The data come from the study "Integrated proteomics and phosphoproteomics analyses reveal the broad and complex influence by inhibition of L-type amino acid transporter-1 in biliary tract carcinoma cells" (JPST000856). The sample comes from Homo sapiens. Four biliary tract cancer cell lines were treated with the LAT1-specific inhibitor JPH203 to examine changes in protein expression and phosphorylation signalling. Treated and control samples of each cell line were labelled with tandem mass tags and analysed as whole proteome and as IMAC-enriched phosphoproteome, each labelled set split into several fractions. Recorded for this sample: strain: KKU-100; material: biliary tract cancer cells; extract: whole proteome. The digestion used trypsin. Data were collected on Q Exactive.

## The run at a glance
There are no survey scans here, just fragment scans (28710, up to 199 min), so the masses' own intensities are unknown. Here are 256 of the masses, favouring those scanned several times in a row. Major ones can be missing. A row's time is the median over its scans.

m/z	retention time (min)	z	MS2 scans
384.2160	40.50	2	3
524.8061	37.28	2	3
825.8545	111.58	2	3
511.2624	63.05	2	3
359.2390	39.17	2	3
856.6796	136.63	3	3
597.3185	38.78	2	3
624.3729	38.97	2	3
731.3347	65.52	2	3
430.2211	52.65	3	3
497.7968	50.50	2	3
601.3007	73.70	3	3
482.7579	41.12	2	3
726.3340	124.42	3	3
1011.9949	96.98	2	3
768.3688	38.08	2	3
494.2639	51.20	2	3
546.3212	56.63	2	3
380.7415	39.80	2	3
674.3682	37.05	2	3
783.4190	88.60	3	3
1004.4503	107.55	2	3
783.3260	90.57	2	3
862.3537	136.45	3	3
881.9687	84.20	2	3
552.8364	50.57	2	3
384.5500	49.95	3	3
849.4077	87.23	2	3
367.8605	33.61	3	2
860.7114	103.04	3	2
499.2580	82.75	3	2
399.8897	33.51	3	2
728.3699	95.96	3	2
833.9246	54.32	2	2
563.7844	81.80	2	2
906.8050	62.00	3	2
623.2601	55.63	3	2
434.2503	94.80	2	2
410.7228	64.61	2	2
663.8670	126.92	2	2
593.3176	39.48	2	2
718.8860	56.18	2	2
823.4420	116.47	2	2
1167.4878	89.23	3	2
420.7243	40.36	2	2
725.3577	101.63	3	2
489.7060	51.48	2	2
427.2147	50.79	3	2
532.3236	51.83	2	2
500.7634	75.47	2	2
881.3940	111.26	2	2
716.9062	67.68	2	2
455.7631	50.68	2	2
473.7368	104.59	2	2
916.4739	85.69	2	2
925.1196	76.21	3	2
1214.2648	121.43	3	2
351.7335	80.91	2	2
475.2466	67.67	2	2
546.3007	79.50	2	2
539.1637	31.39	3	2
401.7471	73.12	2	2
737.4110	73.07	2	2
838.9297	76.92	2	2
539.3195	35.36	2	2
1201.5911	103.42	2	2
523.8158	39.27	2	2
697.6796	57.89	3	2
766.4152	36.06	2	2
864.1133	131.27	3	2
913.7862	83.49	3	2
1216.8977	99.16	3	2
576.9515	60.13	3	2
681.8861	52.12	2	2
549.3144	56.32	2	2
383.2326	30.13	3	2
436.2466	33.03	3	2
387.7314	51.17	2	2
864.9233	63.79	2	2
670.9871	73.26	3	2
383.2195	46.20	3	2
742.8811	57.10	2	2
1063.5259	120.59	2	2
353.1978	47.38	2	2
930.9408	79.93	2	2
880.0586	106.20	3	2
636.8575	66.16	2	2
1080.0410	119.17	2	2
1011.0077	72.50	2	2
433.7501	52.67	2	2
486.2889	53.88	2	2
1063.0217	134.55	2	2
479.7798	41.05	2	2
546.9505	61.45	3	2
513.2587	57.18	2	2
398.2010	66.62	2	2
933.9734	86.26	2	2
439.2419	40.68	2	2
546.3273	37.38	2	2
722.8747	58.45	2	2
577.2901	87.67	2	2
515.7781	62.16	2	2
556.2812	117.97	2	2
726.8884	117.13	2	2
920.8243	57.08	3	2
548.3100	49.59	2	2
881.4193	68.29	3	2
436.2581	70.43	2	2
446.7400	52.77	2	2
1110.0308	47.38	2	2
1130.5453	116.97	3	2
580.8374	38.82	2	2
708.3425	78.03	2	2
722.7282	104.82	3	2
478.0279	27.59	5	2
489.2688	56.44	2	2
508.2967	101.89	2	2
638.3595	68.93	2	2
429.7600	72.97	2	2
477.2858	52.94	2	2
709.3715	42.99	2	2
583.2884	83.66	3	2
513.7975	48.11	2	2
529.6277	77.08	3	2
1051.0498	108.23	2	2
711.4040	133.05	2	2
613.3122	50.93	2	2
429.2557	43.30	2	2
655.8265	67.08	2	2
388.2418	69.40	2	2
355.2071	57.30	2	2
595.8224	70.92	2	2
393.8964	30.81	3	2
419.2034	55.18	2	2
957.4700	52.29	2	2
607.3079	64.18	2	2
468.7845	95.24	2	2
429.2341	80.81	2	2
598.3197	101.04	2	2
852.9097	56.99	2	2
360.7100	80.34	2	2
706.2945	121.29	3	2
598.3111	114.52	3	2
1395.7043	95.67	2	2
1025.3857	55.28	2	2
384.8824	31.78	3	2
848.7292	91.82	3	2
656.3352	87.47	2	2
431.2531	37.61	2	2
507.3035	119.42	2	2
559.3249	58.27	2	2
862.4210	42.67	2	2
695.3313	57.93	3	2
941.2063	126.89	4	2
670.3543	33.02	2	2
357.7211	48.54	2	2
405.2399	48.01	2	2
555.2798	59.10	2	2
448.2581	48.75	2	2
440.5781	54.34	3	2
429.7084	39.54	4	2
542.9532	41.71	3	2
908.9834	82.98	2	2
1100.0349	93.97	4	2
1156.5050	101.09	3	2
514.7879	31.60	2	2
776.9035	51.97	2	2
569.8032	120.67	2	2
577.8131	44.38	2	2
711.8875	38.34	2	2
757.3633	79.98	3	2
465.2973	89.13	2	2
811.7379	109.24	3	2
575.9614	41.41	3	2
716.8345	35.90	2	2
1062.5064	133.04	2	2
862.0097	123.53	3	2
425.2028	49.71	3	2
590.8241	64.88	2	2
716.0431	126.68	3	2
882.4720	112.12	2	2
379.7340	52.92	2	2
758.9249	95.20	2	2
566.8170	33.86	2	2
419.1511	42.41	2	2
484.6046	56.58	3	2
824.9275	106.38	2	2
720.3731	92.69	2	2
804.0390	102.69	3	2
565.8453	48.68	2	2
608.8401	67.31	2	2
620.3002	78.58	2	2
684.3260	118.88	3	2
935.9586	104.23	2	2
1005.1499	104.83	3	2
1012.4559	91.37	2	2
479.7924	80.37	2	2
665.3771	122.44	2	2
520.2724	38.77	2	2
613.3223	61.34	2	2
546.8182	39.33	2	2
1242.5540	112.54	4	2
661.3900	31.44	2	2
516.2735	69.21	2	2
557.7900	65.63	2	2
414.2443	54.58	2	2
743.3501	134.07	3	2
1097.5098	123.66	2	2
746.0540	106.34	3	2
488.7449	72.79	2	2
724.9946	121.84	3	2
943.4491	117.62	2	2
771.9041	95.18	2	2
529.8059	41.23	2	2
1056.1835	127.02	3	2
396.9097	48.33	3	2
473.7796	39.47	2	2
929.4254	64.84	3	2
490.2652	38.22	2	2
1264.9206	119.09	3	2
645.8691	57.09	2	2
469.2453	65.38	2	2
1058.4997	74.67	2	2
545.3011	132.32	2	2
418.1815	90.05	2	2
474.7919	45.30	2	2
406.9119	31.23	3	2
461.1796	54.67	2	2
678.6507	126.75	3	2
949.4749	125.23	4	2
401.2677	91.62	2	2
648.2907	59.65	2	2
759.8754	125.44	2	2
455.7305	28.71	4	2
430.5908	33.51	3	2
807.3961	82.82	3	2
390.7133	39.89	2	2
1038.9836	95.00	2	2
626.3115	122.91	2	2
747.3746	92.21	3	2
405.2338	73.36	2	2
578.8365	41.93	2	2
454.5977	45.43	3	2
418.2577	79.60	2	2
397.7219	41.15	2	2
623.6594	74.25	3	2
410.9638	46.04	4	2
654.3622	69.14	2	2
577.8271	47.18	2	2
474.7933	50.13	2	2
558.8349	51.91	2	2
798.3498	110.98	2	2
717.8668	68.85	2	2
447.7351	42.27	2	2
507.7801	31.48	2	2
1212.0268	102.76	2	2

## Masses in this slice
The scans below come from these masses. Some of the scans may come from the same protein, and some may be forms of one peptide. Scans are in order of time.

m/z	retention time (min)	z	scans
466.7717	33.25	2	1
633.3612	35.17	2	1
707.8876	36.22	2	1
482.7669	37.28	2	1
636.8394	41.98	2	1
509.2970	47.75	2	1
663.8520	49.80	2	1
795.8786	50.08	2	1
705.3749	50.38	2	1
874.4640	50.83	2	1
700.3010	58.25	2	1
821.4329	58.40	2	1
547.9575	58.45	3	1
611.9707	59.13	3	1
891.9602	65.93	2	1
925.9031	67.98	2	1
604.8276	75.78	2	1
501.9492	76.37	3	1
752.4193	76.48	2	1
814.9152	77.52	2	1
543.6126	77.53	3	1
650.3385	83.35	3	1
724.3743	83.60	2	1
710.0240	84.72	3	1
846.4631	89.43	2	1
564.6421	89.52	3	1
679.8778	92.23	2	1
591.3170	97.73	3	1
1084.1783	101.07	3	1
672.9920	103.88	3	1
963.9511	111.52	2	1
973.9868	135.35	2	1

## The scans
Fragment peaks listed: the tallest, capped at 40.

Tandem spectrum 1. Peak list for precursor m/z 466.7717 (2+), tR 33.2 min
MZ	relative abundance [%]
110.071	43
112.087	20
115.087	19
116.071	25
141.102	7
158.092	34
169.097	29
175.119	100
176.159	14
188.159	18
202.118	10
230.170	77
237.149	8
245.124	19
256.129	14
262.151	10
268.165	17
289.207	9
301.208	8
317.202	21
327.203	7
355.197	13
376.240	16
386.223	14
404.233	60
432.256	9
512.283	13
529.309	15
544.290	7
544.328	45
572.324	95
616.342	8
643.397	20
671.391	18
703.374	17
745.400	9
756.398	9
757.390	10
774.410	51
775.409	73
Candidate sequences: {"(+229.16)-SSPAVSR": "high, 99%"}
Annotated peaks: 175.12 [y1] | 262.15 [y2] | 432.26 [y4] | 529.31 [y5] | 616.34 [y6] | 317.20 [b1] | 404.23 [b2] | 572.32 [b4] | 671.39 [b5] | 158.09 [y1-NH3] | 245.12 [y2-NH3] | 512.28 [y5-NH3] | 386.22 [b2-H2O] | 289.21 [a1] | 376.24 [a2] | 544.33 [a4] | 643.40 [a5] | 141.10 [internal-PA-CO] | 169.10 [internal-PA] | 256.13 [internal-SPA] | 268.17 [internal-PAV] | 355.20 [internal-SPAV] | 112.09 [immonium R-NH3] | 230.17 [whole tag]

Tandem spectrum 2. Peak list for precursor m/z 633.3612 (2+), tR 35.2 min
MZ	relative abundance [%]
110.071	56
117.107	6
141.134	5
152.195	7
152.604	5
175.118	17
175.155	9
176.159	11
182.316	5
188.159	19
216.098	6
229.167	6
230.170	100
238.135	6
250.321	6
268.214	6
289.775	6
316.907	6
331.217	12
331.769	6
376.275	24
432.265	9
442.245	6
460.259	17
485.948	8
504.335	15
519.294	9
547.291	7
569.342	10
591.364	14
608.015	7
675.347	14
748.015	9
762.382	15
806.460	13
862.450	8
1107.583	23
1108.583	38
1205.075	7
Candidate sequences: {"(+229.16)-TESQSQK(+229.16)": "high, 99%"}
Annotated peaks: 376.28 [y1] | 504.34 [y2] | 591.36 [y3] | 806.46 [y5] | 331.22 [b1] | 460.26 [b2] | 547.29 [b3] | 675.35 [b4] | 762.38 [b5] | 442.25 [b2-H2O] | 432.27 [a2] | 519.29 [a3] | 230.17 [whole tag]

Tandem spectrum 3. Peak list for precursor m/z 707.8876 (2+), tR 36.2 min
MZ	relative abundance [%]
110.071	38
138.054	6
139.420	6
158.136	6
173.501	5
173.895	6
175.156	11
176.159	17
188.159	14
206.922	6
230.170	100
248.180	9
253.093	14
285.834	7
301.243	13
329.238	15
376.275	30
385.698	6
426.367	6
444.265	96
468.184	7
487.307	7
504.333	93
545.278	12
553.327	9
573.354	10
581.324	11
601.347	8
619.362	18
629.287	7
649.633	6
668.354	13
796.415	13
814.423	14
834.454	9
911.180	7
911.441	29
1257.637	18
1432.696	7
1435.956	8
Candidate sequences: {"(+229.16)-VDHSQN(+0.98)QK(+229.16)": "high, 99%"}
Annotated peaks: 376.28 [y1] | 504.33 [y2] | 619.36 [y3] | 834.45 [y5] | 329.24 [b1] | 444.27 [b2] | 581.32 [b3] | 668.35 [b4] | 796.42 [b5] | 911.44 [b6] | 487.31 [y2-NH3] | 601.35 [y3-H2O] | 301.24 [a1] | 553.33 [a3] | 253.09 [internal-DH] | 468.18 [internal-DHSQ] | 110.07 [immonium H] | 230.17 [whole tag]

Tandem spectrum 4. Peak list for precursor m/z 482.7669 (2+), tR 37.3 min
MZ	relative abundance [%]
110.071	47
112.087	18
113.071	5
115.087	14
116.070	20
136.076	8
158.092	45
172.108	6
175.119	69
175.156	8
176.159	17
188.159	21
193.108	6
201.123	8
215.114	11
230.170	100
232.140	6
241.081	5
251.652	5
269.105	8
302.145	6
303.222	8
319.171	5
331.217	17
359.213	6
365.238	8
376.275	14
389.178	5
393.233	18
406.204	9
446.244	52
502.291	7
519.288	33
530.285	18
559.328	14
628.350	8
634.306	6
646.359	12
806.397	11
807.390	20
Candidate sequences: {"(+229.16)-TDISSGR": "high, 99%"}
Annotated peaks: 175.12 [y1] | 232.14 [y2] | 319.17 [y3] | 406.20 [y4] | 519.29 [y5] | 331.22 [b1] | 446.24 [b2] | 559.33 [b3] | 646.36 [b4] | 158.09 [y1-NH3] | 215.11 [y2-NH3] | 302.15 [y3-NH3] | 389.18 [y4-NH3] | 628.35 [b4-H2O] | 303.22 [a1] | 201.12 [internal-IS] | 112.09 [immonium R-NH3] | 230.17 [whole tag]

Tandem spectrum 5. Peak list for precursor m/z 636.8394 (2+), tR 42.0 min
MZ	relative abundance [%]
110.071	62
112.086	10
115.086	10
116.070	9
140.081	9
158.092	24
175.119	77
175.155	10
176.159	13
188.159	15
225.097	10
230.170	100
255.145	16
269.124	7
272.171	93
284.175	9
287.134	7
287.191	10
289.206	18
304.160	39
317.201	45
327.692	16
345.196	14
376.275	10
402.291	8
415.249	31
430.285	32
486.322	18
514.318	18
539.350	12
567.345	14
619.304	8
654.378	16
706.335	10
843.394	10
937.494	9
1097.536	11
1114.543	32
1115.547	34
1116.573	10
Candidate sequences: {"(+229.16)-SLHSVSEER": "high, 99%"}
Annotated peaks: 175.12 [y1] | 304.16 [y2] | 619.30 [y5] | 706.34 [y6] | 843.39 [y7] | 317.20 [b1] | 430.29 [b2] | 567.35 [b3] | 654.38 [b4] | 327.69 [b4^2] | 158.09 [y1-NH3] | 287.13 [y2-NH3] | 289.21 [a1] | 402.29 [a2] | 539.35 [a3] | 225.10 [internal-HS] | 110.07 [immonium H] | 112.09 [immonium R-NH3] | 230.17 [whole tag]

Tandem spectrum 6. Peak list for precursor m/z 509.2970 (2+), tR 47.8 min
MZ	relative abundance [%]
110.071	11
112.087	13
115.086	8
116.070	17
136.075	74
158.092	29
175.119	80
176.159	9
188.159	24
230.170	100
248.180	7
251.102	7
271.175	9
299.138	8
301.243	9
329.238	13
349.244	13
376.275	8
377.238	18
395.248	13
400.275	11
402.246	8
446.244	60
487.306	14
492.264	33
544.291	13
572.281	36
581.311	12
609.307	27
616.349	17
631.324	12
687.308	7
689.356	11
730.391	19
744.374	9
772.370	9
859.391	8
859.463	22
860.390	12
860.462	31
Candidate sequences: {"(+229.16)-VASENLR": "fairly high, 90%"}
Annotated peaks: 175.12 [y1] | 402.25 [y3] | 689.36 [y6] | 329.24 [b1] | 400.28 [b2] | 487.31 [b3] | 616.35 [b4] | 730.39 [b5] | 158.09 [y1-NH3] | 271.18 [y2-NH3] | 301.24 [a1] | 112.09 [immonium R-NH3] | 230.17 [whole tag]

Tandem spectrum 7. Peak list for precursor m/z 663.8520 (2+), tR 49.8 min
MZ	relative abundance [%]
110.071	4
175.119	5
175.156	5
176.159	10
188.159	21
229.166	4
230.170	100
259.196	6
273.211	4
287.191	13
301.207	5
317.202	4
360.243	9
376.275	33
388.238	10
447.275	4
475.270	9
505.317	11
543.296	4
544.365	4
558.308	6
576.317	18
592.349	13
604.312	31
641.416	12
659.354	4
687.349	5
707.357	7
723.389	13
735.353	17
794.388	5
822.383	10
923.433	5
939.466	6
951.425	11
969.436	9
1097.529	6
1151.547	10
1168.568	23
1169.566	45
Candidate sequences: {"(+229.16)-GTSEMSEK(+229.16)": "high, 99%"}
Annotated peaks: 376.28 [y1] | 505.32 [y2] | 592.35 [y3] | 723.39 [y4] | 939.47 [y6] | 287.19 [b1] | 388.24 [b2] | 475.27 [b3] | 604.31 [b4] | 735.35 [b5] | 822.38 [b6] | 951.43 [b7] | 259.20 [a1] | 360.24 [a2] | 447.28 [a3] | 576.32 [a4] | 707.36 [a5] | 794.39 [a6] | 923.43 [a7] | 230.17 [whole tag]
Probably mixed in: (+229.16)-AQEEPPAK(+229.16) [z=2] - 544.37 [y3] | 558.31 [b3] | 641.42 [y4] | 687.35 [b4]

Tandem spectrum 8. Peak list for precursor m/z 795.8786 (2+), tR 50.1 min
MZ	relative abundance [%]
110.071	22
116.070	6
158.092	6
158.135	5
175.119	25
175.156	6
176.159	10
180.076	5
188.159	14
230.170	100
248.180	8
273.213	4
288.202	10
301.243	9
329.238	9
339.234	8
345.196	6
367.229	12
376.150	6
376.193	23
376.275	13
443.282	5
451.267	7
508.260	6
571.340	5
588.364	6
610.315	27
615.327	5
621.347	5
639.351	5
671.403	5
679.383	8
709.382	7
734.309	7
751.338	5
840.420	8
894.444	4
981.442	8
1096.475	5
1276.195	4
Candidate sequences: {"(+229.16)-HQDVMPYDSNR": "high, 99%"}
Annotated peaks: 175.12 [y1] | 376.19 [y3] | 751.34 [y6] | 981.44 [y8] | 1096.48 [y9] | 367.23 [b1] | 610.32 [b3] | 709.38 [b4] | 840.42 [b5] | 158.09 [y1-NH3] | 734.31 [y6-NH3] | 339.23 [a1] | 376.15 [internal-PYD] | 110.07 [immonium H] | 230.17 [whole tag]

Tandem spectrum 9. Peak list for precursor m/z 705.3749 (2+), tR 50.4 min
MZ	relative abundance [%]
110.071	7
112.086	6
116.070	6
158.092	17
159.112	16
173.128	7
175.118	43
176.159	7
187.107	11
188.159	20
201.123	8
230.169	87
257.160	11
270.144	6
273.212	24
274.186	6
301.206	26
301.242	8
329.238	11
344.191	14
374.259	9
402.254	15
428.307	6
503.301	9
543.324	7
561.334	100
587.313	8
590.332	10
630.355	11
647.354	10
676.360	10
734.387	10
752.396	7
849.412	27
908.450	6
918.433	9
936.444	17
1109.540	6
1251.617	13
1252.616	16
Candidate sequences: {"(+229.16)-ATTSGSN(+0.98)SISVR": "high, 99%"}
Annotated peaks: 175.12 [y1] | 274.19 [y2] | 561.33 [y5] | 676.36 [y6] | 1109.54 [y11] | 301.21 [b1] | 402.25 [b2] | 503.30 [b3] | 590.33 [b4] | 647.35 [b5] | 734.39 [b6] | 849.41 [b7] | 936.44 [b8] | 158.09 [y1-NH3] | 257.16 [y2-NH3] | 344.19 [y3-NH3] | 543.32 [y5-H2O] | 918.43 [b8-H2O] | 273.21 [a1] | 374.26 [a2] | 908.45 [a8] | 159.11 [internal-SV-CO] | 173.13 [internal-SI-CO] | 187.11 [internal-SV] | 201.12 [internal-SI] | 112.09 [immonium R-NH3] | 230.17 [whole tag]

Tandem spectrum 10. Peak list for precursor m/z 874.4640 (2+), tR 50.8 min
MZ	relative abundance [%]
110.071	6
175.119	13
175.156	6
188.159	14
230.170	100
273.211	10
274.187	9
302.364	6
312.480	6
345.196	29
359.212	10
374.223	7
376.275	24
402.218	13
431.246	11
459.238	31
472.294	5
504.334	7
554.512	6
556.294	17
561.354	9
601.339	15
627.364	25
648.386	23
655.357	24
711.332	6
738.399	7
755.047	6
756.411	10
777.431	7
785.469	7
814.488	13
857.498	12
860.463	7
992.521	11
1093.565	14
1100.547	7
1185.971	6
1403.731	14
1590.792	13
Candidate sequences: {"(+229.16)-DGGPVTSQESGQK(+229.16)": "high, 99%"}
Annotated peaks: 376.28 [y1] | 504.33 [y2] | 561.35 [y3] | 648.39 [y4] | 777.43 [y5] | 992.52 [y7] | 1093.57 [y8] | 1403.73 [y12] | 345.20 [b1] | 402.22 [b2] | 459.24 [b3] | 556.29 [b4] | 655.36 [b5] | 756.41 [b6] | 1100.55 [b9] | 738.40 [b6-H2O] | 374.22 [a2] | 431.25 [a3] | 627.36 [a5] | 230.17 [whole tag]

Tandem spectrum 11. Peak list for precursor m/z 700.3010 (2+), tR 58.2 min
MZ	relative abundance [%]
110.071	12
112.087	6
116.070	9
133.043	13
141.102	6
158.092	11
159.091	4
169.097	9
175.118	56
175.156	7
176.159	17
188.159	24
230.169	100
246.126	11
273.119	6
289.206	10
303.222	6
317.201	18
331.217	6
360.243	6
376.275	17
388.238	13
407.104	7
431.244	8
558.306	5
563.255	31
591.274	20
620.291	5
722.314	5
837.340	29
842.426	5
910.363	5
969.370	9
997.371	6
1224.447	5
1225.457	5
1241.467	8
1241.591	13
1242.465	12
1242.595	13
Candidate sequences: {"(+229.16)-SNC(+57.02)MDC(+57.02)LDR": "high, 99%"}
Annotated peaks: 175.12 [y1] | 563.26 [y4] | 317.20 [b1] | 431.24 [b2] | 591.27 [b3] | 722.31 [b4] | 837.34 [b5] | 997.37 [b6] | 158.09 [y1-NH3] | 273.12 [y2-NH3] | 289.21 [a1] | 969.37 [a6] | 407.10 [internal-C(+57.02)MD] | 112.09 [immonium R-NH3] | 133.04 [immonium C(cam)] | 230.17 [whole tag]

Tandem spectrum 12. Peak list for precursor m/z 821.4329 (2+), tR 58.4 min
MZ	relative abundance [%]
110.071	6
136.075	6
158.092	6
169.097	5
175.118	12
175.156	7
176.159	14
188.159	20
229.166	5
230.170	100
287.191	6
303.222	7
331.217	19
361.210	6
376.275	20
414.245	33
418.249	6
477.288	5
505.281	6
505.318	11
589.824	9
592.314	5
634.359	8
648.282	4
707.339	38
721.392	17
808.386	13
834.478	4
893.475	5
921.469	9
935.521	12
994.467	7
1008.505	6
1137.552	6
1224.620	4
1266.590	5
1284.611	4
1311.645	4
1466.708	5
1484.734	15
Candidate sequences: {"(+229.16)-TSSSDTLSEEK(+229.16)": "high, 99%"}
Annotated peaks: 376.28 [y1] | 505.32 [y2] | 634.36 [y3] | 721.39 [y4] | 834.48 [y5] | 935.52 [y6] | 1224.62 [y9] | 1311.65 [y10] | 331.22 [b1] | 418.25 [b2] | 505.28 [b3] | 592.31 [b4] | 707.34 [b5] | 808.39 [b6] | 921.47 [b7] | 1008.51 [b8] | 1137.55 [b9] | 1266.59 [b10] | 303.22 [a1] | 477.29 [a3] | 893.48 [a7] | 230.17 [whole tag]

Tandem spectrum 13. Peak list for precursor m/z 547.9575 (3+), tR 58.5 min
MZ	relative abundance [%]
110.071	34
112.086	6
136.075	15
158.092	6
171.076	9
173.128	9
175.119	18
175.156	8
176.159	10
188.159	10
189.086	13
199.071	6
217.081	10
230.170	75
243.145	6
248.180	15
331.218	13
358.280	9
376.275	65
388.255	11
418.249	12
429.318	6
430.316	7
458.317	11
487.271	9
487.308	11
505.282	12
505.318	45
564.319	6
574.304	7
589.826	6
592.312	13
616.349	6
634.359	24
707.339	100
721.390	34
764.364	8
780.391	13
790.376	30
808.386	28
The same neutral mass as scan 12, at another charge and at about the same time. Shared peaks include scan 12's b3, b4, b5, b6, y1, y2, y3 and y4.
Candidate sequences: {"(+229.16)-TSSSDTLSEEK(+229.16)": "high, 99%"}
Annotated peaks: 376.28 [y1] | 505.32 [y2] | 634.36 [y3] | 721.39 [y4] | 331.22 [b1] | 418.25 [b2] | 505.28 [b3] | 592.31 [b4] | 707.34 [b5] | 808.39 [b6] | 487.31 [y2-H2O] | 616.35 [y3-H2O] | 487.27 [b3-H2O] | 574.30 [b4-H2O] | 790.38 [b6-H2O] | 564.32 [a4] | 780.39 [a6] | 189.09 [internal-DT-CO] | 199.07 [internal-DT-H2O] | 217.08 [internal-DT] | 230.17 [whole tag]

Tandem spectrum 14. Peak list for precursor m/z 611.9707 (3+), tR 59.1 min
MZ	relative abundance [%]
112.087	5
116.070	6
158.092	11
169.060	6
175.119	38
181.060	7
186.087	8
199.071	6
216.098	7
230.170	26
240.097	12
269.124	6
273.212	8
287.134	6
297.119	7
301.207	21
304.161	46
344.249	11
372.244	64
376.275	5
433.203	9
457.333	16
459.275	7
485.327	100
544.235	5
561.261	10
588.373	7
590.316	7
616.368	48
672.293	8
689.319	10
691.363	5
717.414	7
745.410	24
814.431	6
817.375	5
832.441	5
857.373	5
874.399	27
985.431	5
Candidate sequences: {"(+229.16)-AALMESQGQQQEER": "high, 99%"}
Annotated peaks: 175.12 [y1] | 304.16 [y2] | 433.20 [y3] | 561.26 [y4] | 689.32 [y5] | 817.38 [y6] | 874.40 [y7] | 301.21 [b1] | 372.24 [b2] | 485.33 [b3] | 616.37 [b4] | 745.41 [b5] | 832.44 [b6] | 158.09 [y1-NH3] | 287.13 [y2-NH3] | 544.24 [y4-NH3] | 672.29 [y5-NH3] | 857.37 [y7-NH3] | 985.43 [y8-NH3] | 814.43 [b6-H2O] | 273.21 [a1] | 344.25 [a2] | 457.33 [a3] | 588.37 [a4] | 717.41 [a5] | 186.09 [internal-QG] | 216.10 [internal-SQ] | 112.09 [immonium R-NH3] | 230.17 [whole tag]

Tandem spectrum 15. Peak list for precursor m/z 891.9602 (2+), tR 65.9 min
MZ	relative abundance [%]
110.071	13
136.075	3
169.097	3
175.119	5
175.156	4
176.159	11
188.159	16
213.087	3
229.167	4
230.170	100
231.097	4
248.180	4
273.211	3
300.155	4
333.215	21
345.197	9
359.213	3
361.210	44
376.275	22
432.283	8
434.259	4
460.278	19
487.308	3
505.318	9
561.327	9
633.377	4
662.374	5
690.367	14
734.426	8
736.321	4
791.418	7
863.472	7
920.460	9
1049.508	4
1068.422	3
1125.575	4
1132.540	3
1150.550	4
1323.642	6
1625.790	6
Candidate sequences: {"(+229.16)-MVTETEETQEK(+229.16)": "high, 99%"}
Annotated peaks: 376.28 [y1] | 505.32 [y2] | 633.38 [y3] | 734.43 [y4] | 863.47 [y5] | 1323.64 [y9] | 361.21 [b1] | 460.28 [b2] | 561.33 [b3] | 690.37 [b4] | 791.42 [b5] | 920.46 [b6] | 1049.51 [b7] | 1150.55 [b8] | 487.31 [y2-H2O] | 1132.54 [b8-H2O] | 333.22 [a1] | 432.28 [a2] | 662.37 [a4] | 213.09 [internal-TE-H2O] | 231.10 [internal-TE] | 230.17 [whole tag]

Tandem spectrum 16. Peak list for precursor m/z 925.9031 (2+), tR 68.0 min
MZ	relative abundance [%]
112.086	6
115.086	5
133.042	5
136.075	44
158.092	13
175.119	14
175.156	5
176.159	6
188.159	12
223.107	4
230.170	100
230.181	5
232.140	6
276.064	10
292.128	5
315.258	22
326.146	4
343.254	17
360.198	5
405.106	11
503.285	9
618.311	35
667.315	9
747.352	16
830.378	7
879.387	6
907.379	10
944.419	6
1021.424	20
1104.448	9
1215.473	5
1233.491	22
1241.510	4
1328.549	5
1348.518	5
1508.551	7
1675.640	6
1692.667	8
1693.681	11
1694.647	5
Candidate sequences: {"(+229.16)-IC(+57.02)DEC(+57.02)NYGSYQGR": "high, 99%"}
Annotated peaks: 175.12 [y1] | 232.14 [y2] | 360.20 [y3] | 667.32 [y6] | 830.38 [y7] | 944.42 [y8] | 1104.45 [y9] | 1233.49 [y10] | 1348.52 [y11] | 1508.55 [y12] | 343.25 [b1] | 503.29 [b2] | 618.31 [b3] | 747.35 [b4] | 907.38 [b5] | 1021.42 [b6] | 1241.51 [b8] | 1328.55 [b9] | 158.09 [y1-NH3] | 1215.47 [y10-H2O] | 315.26 [a1] | 879.39 [a5] | 276.06 [internal-C(+57.02)D] | 292.13 [internal-YQ] | 405.11 [internal-C(+57.02)DE] | 112.09 [immonium R-NH3] | 133.04 [immonium C(cam)] | 136.08 [immonium Y] | 230.17 [whole tag]

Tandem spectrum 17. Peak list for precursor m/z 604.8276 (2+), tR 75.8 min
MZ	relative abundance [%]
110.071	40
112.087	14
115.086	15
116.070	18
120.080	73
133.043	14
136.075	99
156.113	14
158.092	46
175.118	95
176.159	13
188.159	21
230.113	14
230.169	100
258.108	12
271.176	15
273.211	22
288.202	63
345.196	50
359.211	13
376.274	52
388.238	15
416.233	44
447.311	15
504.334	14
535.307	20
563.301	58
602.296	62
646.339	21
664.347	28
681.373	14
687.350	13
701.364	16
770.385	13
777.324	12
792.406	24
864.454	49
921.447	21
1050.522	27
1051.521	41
Candidate sequences: {"(+229.16)-DAFTQELR": "high, 99%"}
Annotated peaks: 175.12 [y1] | 288.20 [y2] | 864.45 [y7] | 345.20 [b1] | 416.23 [b2] | 563.30 [b3] | 664.35 [b4] | 792.41 [b5] | 921.45 [b6] | 158.09 [y1-NH3] | 271.18 [y2-NH3] | 388.24 [a2] | 535.31 [a3] | 230.11 [internal-TQ] | 258.11 [internal-QE] | 112.09 [immonium R-NH3] | 120.08 [immonium F] | 230.17 [whole tag]

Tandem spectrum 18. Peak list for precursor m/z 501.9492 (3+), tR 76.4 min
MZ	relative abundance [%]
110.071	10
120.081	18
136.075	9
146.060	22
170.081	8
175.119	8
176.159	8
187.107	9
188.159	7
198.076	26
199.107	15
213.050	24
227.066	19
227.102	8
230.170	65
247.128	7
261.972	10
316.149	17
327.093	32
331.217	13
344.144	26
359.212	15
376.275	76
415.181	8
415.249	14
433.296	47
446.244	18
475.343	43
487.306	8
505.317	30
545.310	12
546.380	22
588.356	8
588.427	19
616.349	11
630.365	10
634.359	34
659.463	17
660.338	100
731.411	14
Candidate sequences: {"(+229.16)-ESVDLPEEK(+229.16)": "high, 99%"}
Annotated peaks: 376.28 [y1] | 505.32 [y2] | 634.36 [y3] | 731.41 [y4] | 359.21 [b1] | 446.24 [b2] | 545.31 [b3] | 660.34 [b4] | 487.31 [y2-H2O] | 616.35 [y3-H2O] | 331.22 [a1] | 230.17 [whole tag]

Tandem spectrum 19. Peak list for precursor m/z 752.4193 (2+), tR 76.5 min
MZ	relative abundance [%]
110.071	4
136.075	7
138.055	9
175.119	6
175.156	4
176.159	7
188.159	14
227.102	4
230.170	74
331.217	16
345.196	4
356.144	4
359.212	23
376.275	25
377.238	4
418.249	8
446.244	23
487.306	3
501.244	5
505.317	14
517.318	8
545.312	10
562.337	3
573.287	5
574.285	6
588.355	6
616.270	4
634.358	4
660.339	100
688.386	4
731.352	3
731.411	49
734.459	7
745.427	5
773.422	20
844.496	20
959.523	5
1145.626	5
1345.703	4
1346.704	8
The same neutral mass as scan 18, in a different charge state and at about the same time. The peaks in common include that scan's b1, b2, b3, b4, y1, y2, y3 and y4.
Candidate sequences: {"(+229.16)-ESVDLPEEK(+229.16)": "high, 99%"}
Annotated peaks: 376.28 [y1] | 505.32 [y2] | 634.36 [y3] | 731.41 [y4] | 844.50 [y5] | 959.52 [y6] | 1145.63 [y8] | 359.21 [b1] | 446.24 [b2] | 545.31 [b3] | 660.34 [b4] | 773.42 [b5] | 487.31 [y2-H2O] | 331.22 [a1] | 418.25 [a2] | 517.32 [a3] | 745.43 [a5] | 227.10 [internal-PE] | 356.14 [internal-PEE] | 230.17 [whole tag]

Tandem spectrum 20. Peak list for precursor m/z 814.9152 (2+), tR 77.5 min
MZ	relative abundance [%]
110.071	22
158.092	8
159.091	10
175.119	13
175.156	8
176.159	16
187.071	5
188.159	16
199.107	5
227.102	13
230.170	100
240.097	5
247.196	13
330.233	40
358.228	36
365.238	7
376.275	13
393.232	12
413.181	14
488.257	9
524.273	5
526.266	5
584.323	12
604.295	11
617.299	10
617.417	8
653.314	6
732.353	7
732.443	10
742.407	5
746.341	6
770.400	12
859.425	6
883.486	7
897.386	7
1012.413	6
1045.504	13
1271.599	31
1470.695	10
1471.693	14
Candidate sequences: {"(+229.16)-QPEWLEEQQGR": "high, 99%"}
Annotated peaks: 175.12 [y1] | 488.26 [y4] | 617.30 [y5] | 746.34 [y6] | 859.43 [y7] | 1045.50 [y8] | 1271.60 [y10] | 358.23 [b1] | 584.32 [b3] | 770.40 [b4] | 883.49 [b5] | 158.09 [y1-NH3] | 330.23 [a1] | 742.41 [a4] | 413.18 [internal-PEW] | 526.27 [internal-PEWL] | 159.09 [immonium W] | 230.17 [whole tag]

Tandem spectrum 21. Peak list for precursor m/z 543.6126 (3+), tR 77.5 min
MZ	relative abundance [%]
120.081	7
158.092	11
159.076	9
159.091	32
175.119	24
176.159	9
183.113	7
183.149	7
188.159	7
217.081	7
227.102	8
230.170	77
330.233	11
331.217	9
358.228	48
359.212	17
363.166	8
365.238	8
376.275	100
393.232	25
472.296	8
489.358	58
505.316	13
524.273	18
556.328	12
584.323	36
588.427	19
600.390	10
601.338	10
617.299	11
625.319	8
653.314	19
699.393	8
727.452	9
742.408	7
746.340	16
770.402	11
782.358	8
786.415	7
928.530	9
Same neutral mass as scan 20, in a different charge state and at about the same time. Recurring here: that scan's b1, b3, b4, y1, y5 and y6.
Candidate sequences: {"(+229.16)-QPEWLEEQQGR": "high, 99%"}
Annotated peaks: 175.12 [y1] | 617.30 [y5] | 746.34 [y6] | 358.23 [b1] | 584.32 [b3] | 770.40 [b4] | 158.09 [y1-NH3] | 330.23 [a1] | 556.33 [a3] | 742.41 [a4] | 159.09 [immonium W] | 230.17 [whole tag]

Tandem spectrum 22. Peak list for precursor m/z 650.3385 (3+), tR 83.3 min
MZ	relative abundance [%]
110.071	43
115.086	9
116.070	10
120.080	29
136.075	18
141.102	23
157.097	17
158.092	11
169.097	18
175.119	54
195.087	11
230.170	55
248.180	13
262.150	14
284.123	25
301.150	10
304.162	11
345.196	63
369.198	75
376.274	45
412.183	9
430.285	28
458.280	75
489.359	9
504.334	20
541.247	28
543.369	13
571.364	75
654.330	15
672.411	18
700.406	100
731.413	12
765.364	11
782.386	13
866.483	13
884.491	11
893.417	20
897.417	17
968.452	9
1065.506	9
Candidate sequences: {"(+229.16)-DLLEPSPADQLGN(+0.98)GHR": "high, 99%"}
Annotated peaks: 175.12 [y1] | 369.20 [y3] | 541.25 [y5] | 654.33 [y6] | 782.39 [y7] | 897.42 [y8] | 968.45 [y9] | 1065.51 [y10] | 345.20 [b1] | 458.28 [b2] | 571.36 [b3] | 700.41 [b4] | 884.49 [b6] | 158.09 [y1-NH3] | 765.36 [y7-NH3] | 866.48 [b6-H2O] | 430.29 [a2] | 543.37 [a3] | 672.41 [a4] | 141.10 [internal-PA-CO] | 169.10 [internal-PA] | 195.09 [internal-GH] | 284.12 [internal-PAD] | 412.18 [internal-PADQ] | 110.07 [immonium H] | 230.17 [whole tag]

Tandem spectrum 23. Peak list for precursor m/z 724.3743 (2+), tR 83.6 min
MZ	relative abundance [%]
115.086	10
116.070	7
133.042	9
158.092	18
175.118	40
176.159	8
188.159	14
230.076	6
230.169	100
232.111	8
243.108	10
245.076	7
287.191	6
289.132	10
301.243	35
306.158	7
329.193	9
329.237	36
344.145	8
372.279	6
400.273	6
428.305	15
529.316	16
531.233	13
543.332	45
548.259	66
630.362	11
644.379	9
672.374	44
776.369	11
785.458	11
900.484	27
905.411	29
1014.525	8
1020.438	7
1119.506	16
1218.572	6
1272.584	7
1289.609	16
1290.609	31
Candidate sequences: {"(+229.16)-VVDELDNQMR": "high, 99%"}
Annotated peaks: 175.12 [y1] | 306.16 [y2] | 548.26 [y4] | 776.37 [y6] | 905.41 [y7] | 1020.44 [y8] | 1119.51 [y9] | 329.24 [b1] | 428.31 [b2] | 543.33 [b3] | 672.37 [b4] | 785.46 [b5] | 900.48 [b6] | 1014.53 [b7] | 158.09 [y1-NH3] | 289.13 [y2-NH3] | 531.23 [y4-NH3] | 301.24 [a1] | 644.38 [a4] | 230.08 [internal-DN] | 243.11 [internal-NQ] | 245.08 [internal-DE] | 344.15 [internal-VDE] | 230.17 [whole tag]

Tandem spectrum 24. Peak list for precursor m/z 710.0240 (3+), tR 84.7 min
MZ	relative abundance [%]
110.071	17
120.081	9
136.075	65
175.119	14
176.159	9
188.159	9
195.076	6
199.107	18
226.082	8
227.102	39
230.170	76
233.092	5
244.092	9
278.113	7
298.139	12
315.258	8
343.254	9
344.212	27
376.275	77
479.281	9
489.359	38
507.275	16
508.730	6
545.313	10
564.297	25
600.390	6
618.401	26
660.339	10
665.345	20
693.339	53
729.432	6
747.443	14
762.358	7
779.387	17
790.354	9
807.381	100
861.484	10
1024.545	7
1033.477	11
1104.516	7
Candidate sequences: {"(+229.16)-NYGENPEAYNEELK(+229.16)": "high, 99%"}
Annotated peaks: 376.28 [y1] | 489.36 [y2] | 618.40 [y3] | 747.44 [y4] | 861.48 [y5] | 1024.55 [y6] | 344.21 [b1] | 507.28 [b2] | 564.30 [b3] | 693.34 [b4] | 807.38 [b5] | 1033.48 [b7] | 1104.52 [b8] | 600.39 [y3-H2O] | 729.43 [y4-H2O] | 790.35 [b5-NH3] | 479.28 [a2] | 665.35 [a4] | 779.39 [a5] | 199.11 [internal-PE-CO] | 226.08 [internal-EN-H2O] | 227.10 [internal-PE] | 244.09 [internal-EN] | 278.11 [internal-YN] | 298.14 [internal-PEA] | 136.08 [immonium Y] | 230.17 [whole tag]

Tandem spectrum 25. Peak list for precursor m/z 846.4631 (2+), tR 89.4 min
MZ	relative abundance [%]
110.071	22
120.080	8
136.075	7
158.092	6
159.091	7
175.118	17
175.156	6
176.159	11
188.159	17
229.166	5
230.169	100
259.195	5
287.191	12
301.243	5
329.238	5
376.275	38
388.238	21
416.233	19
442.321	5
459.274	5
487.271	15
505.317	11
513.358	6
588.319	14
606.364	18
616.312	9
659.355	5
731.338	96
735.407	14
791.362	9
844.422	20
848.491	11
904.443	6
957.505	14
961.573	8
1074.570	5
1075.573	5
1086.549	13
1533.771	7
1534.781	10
Candidate sequences: {"(+229.16)-GEAEDILETEK(+229.16)": "high, 99%"}
Annotated peaks: 376.28 [y1] | 505.32 [y2] | 606.36 [y3] | 735.41 [y4] | 848.49 [y5] | 961.57 [y6] | 287.19 [b1] | 416.23 [b2] | 487.27 [b3] | 616.31 [b4] | 731.34 [b5] | 844.42 [b6] | 957.51 [b7] | 1086.55 [b8] | 259.20 [a1] | 388.24 [a2] | 459.27 [a3] | 588.32 [a4] | 230.17 [whole tag]

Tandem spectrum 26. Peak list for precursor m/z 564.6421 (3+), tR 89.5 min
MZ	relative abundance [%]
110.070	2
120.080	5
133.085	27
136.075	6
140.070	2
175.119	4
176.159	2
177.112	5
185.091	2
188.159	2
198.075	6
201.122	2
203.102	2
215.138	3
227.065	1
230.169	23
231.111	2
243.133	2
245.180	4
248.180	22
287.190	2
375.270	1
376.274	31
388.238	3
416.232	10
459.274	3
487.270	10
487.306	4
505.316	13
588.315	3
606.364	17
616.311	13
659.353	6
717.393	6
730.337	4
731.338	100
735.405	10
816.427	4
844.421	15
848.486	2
The same neutral mass as scan 25, in a different charge state and at about the same time. The peaks in common include scan 25's b4, b5, b6, y1, y2, y3, y4 and y5.
Candidate sequences: {"(+229.16)-GEAEDILETEK(+229.16)": "high, 99%"}
Annotated peaks: 376.27 [y1] | 505.32 [y2] | 606.36 [y3] | 735.41 [y4] | 848.49 [y5] | 287.19 [b1] | 416.23 [b2] | 487.27 [b3] | 616.31 [b4] | 731.34 [b5] | 844.42 [b6] | 487.31 [y2-H2O] | 717.39 [y4-H2O] | 388.24 [a2] | 459.27 [a3] | 588.32 [a4] | 816.43 [a6] | 215.14 [internal-LE-CO] | 243.13 [internal-LE] | 230.17 [whole tag]

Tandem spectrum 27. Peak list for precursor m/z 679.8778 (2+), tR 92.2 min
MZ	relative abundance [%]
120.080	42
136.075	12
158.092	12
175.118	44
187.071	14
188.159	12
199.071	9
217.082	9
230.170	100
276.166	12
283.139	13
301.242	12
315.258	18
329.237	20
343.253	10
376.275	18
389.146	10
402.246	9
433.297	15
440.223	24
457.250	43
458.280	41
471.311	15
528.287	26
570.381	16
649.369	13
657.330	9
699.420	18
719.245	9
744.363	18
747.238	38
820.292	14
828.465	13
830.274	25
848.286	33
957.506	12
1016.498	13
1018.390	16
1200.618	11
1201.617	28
Candidate sequences: {"(+229.16)-IGAVEEELNR": "high, 99%"}
Annotated peaks: 175.12 [y1] | 402.25 [y3] | 1016.50 [y9] | 343.25 [b1] | 471.31 [b3] | 570.38 [b4] | 699.42 [b5] | 828.47 [b6] | 957.51 [b7] | 158.09 [y1-NH3] | 315.26 [a1] | 230.17 [whole tag]

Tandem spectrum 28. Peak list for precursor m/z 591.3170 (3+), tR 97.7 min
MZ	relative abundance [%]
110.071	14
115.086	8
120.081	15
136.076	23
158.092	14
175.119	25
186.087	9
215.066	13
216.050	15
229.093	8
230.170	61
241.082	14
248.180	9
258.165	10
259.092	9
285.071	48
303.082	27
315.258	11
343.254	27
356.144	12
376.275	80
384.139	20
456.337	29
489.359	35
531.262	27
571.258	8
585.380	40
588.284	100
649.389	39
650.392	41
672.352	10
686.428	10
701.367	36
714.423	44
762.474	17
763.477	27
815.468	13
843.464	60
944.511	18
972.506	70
Candidate sequences: {"(+229.16)-ILEEEEVLGGGGQGR": "high, 99%"}
Annotated peaks: 175.12 [y1] | 531.26 [y6] | 588.28 [y7] | 701.37 [y8] | 343.25 [b1] | 456.34 [b2] | 585.38 [b3] | 714.42 [b4] | 843.46 [b5] | 972.51 [b6] | 158.09 [y1-NH3] | 571.26 [y7-NH3] | 315.26 [a1] | 686.43 [a4] | 815.47 [a5] | 944.51 [a6] | 186.09 [internal-GQ] | 229.09 [internal-GGGG] | 241.08 [internal-EE-H2O] | 259.09 [internal-EE] | 230.17 [whole tag]

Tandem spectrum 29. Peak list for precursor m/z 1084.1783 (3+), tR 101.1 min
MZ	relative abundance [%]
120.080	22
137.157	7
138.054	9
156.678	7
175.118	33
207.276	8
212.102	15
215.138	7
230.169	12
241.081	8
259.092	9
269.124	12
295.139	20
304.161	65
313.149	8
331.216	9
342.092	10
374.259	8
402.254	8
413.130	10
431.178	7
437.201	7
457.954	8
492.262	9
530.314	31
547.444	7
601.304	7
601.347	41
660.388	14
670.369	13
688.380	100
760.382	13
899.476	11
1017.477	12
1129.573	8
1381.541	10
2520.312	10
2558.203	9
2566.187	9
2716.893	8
Candidate sequences: {"(+229.16)-TAQASPNTELDFGGAAGSDVDQEEIVDER": "fairly high, 90%"}
Annotated peaks: 175.12 [y1] | 304.16 [y2] | 760.38 [y6] | 1017.48 [y8] | 331.22 [b1] | 402.25 [b2] | 530.31 [b3] | 601.35 [b4] | 688.38 [b5] | 899.48 [b7] | 1129.57 [b9] | 670.37 [b5-H2O] | 374.26 [a2] | 660.39 [a5] | 212.10 [internal-PN] | 241.08 [internal-EE-H2O] | 259.09 [internal-EE] | 295.14 [internal-PNT-H2O] | 313.15 [internal-PNT] | 120.08 [immonium F] | 230.17 [whole tag]

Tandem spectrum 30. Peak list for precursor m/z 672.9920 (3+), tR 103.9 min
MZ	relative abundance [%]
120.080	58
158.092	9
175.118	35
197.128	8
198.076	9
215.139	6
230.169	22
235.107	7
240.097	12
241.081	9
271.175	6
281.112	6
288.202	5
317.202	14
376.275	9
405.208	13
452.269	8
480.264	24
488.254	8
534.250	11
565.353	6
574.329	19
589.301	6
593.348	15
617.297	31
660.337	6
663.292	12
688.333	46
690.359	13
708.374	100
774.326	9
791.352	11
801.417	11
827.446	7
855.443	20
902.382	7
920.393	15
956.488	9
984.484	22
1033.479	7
Candidate sequences: {"(+229.16)-SYIDFEIEQEETER": "high, 99%"}
Annotated peaks: 175.12 [y1] | 405.21 [y3] | 534.25 [y4] | 663.29 [y5] | 791.35 [y6] | 920.39 [y7] | 1033.48 [y8] | 317.20 [b1] | 480.26 [b2] | 593.35 [b3] | 708.37 [b4] | 855.44 [b5] | 984.48 [b6] | 158.09 [y1-NH3] | 774.33 [y6-NH3] | 902.38 [y7-H2O] | 690.36 [b4-H2O] | 452.27 [a2] | 565.35 [a3] | 827.45 [a5] | 956.49 [a6] | 120.08 [immonium F] | 230.17 [whole tag]

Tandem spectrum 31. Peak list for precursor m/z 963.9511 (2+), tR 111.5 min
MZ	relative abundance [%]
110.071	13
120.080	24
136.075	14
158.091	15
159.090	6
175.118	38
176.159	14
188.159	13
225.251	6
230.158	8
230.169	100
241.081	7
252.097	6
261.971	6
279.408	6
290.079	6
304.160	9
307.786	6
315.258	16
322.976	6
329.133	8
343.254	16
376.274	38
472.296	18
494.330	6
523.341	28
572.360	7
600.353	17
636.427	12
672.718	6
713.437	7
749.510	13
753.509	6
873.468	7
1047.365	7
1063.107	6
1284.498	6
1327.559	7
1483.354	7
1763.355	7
Candidate sequences: {"(+229.16)-LEQLC(+57.02)EEFSEEER": "high, 99%"}
Annotated peaks: 175.12 [y1] | 304.16 [y2] | 343.25 [b1] | 472.30 [b2] | 600.35 [b3] | 713.44 [b4] | 873.47 [b5] | 158.09 [y1-NH3] | 315.26 [a1] | 572.36 [a3] | 120.08 [immonium F] | 230.17 [whole tag]

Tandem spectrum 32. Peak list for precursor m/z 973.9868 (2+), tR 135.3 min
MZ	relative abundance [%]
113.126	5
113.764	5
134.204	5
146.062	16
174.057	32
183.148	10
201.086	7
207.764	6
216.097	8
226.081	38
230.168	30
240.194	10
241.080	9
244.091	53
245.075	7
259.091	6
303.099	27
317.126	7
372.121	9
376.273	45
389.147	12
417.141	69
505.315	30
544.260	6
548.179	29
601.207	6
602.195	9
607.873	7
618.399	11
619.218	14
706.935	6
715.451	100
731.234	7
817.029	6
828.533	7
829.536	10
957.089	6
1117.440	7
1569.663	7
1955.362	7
Candidate sequences: {"(+42.01)-MENMAEEELLPLEK(+229.16)": "high, 99%"}
Annotated peaks: 376.27 [y1] | 505.32 [y2] | 618.40 [y3] | 715.45 [y4] | 828.53 [y5] | 174.06 [b1] | 303.10 [b2] | 417.14 [b3] | 548.18 [b4] | 619.22 [b5] | 601.21 [b5-H2O] | 602.20 [b5-NH3] | 731.23 [b6-NH3] | 146.06 [a1] | 389.15 [a3] | 201.09 [internal-AE] | 216.10 [internal-EN-CO] | 226.08 [internal-EN-H2O] | 241.08 [internal-EE-H2O] | 244.09 [internal-EN] | 259.09 [internal-EE] | 317.13 [internal-NMA] | 230.17 [whole tag]

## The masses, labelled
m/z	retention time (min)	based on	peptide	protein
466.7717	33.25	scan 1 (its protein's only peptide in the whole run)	(+229.16)-SSPAVSR	DENND4C (rests on one peptide)
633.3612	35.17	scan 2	(+229.16)-TESQSQK(+229.16)	AHCTF1
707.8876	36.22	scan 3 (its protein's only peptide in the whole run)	(+229.16)-VDHSQN(+0.98)QK(+229.16)	NAA50 (rests on one peptide)
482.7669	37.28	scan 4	(+229.16)-TDISSGR	MLH1
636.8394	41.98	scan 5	(+229.16)-SLHSVSEER	AHCTF1
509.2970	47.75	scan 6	(+229.16)-VASENLR	NUMA1
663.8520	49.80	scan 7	(+229.16)-GTSEMSEK(+229.16)	MLH1
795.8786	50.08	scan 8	(+229.16)-HQDVMPYDSNR	PTPN23
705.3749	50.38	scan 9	(+229.16)-ATTSGSN(+0.98)SISVR	ANKLE2
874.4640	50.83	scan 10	(+229.16)-DGGPVTSQESGQK(+229.16)	FANCD2
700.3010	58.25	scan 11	(+229.16)-SNC(+57.02)MDC(+57.02)LDR	SACM1L
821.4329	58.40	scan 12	(+229.16)-TSSSDTLSEEK(+229.16)	FANCD2
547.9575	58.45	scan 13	(+229.16)-TSSSDTLSEEK(+229.16)	FANCD2
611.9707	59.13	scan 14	(+229.16)-AALMESQGQQQEER	NUMA1
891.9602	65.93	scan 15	(+229.16)-MVTETEETQEK(+229.16)	SDE2
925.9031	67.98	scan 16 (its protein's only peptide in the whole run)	(+229.16)-IC(+57.02)DEC(+57.02)NYGSYQGR	PHF5A (rests on one peptide)
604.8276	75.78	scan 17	(+229.16)-DAFTQELR	NCBP2AS2
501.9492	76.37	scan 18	(+229.16)-ESVDLPEEK(+229.16)	AHCTF1
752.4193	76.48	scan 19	(+229.16)-ESVDLPEEK(+229.16)	AHCTF1
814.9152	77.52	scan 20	(+229.16)-QPEWLEEQQGR	NUMA1
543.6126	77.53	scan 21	(+229.16)-QPEWLEEQQGR	NUMA1
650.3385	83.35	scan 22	(+229.16)-DLLEPSPADQLGN(+0.98)GHR	ANKLE2
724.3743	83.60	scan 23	(+229.16)-VVDELDNQMR	AK6
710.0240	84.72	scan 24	(+229.16)-NYGENPEAYNEELK(+229.16)	PTPN23
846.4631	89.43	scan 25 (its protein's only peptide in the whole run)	(+229.16)-GEAEDILETEK(+229.16)	PLGRKT (rests on one peptide)
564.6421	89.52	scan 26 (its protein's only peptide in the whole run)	(+229.16)-GEAEDILETEK(+229.16)	PLGRKT (rests on one peptide)
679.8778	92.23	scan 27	(+229.16)-IGAVEEELNR	KIF11
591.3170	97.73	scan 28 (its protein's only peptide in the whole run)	(+229.16)-ILEEEEVLGGGGQGR	PIK3C2B (rests on one peptide)
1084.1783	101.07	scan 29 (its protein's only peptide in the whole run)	(+229.16)-TAQASPNTELDFGGAAGSDVDQEEIVDER	RNF14 (rests on one peptide)
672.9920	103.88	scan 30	(+229.16)-SYIDFEIEQEETER	CRNKL1
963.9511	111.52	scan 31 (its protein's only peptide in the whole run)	(+229.16)-LEQLC(+57.02)EEFSEEER	GGNBP2 (rests on one peptide)
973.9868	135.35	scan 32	(+42.01)-MENMAEEELLPLEK(+229.16)	TRMT1L

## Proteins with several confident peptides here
- Scans 2, 5, 18 and 19: 3 peptides of Protein ELYS (AHCTF1, Q8WYP5). These scans cover residues 1499-1507, 2052-2058 and 2060-2068 of its 2266 residues.
- Scans 4 and 7: 2 peptides of DNA mismatch repair protein Mlh1 (MLH1, P40692). These scans cover residues 417-423 and 454-461 of its 756 residues.
- Scans 6, 14, 20 and 21: 3 peptides of Nuclear mitotic apparatus protein 1 (NUMA1, Q14980). These scans cover residues 948-958, 986-999 and 1306-1312 of its 2115 residues.
- Scans 8 and 24: 2 peptides of Tyrosine-protein phosphatase non-receptor type 23 (PTPN23, Q9H3S7). These scans cover residues 33-46 and 1223-1233 of its 1636 residues.
- Scans 9 and 22: 2 peptides of Ankyrin repeat and LEM domain-containing protein 2 (ANKLE2, Q86XL3). These scans cover residues 627-638 and 773-788 of its 938 residues.
- Scans 10, 12 and 13: 2 peptides of Fanconi anemia group D2 protein (FANCD2, Q9BXW9). These scans cover residues 711-723 and 879-889 of its 1451 residues.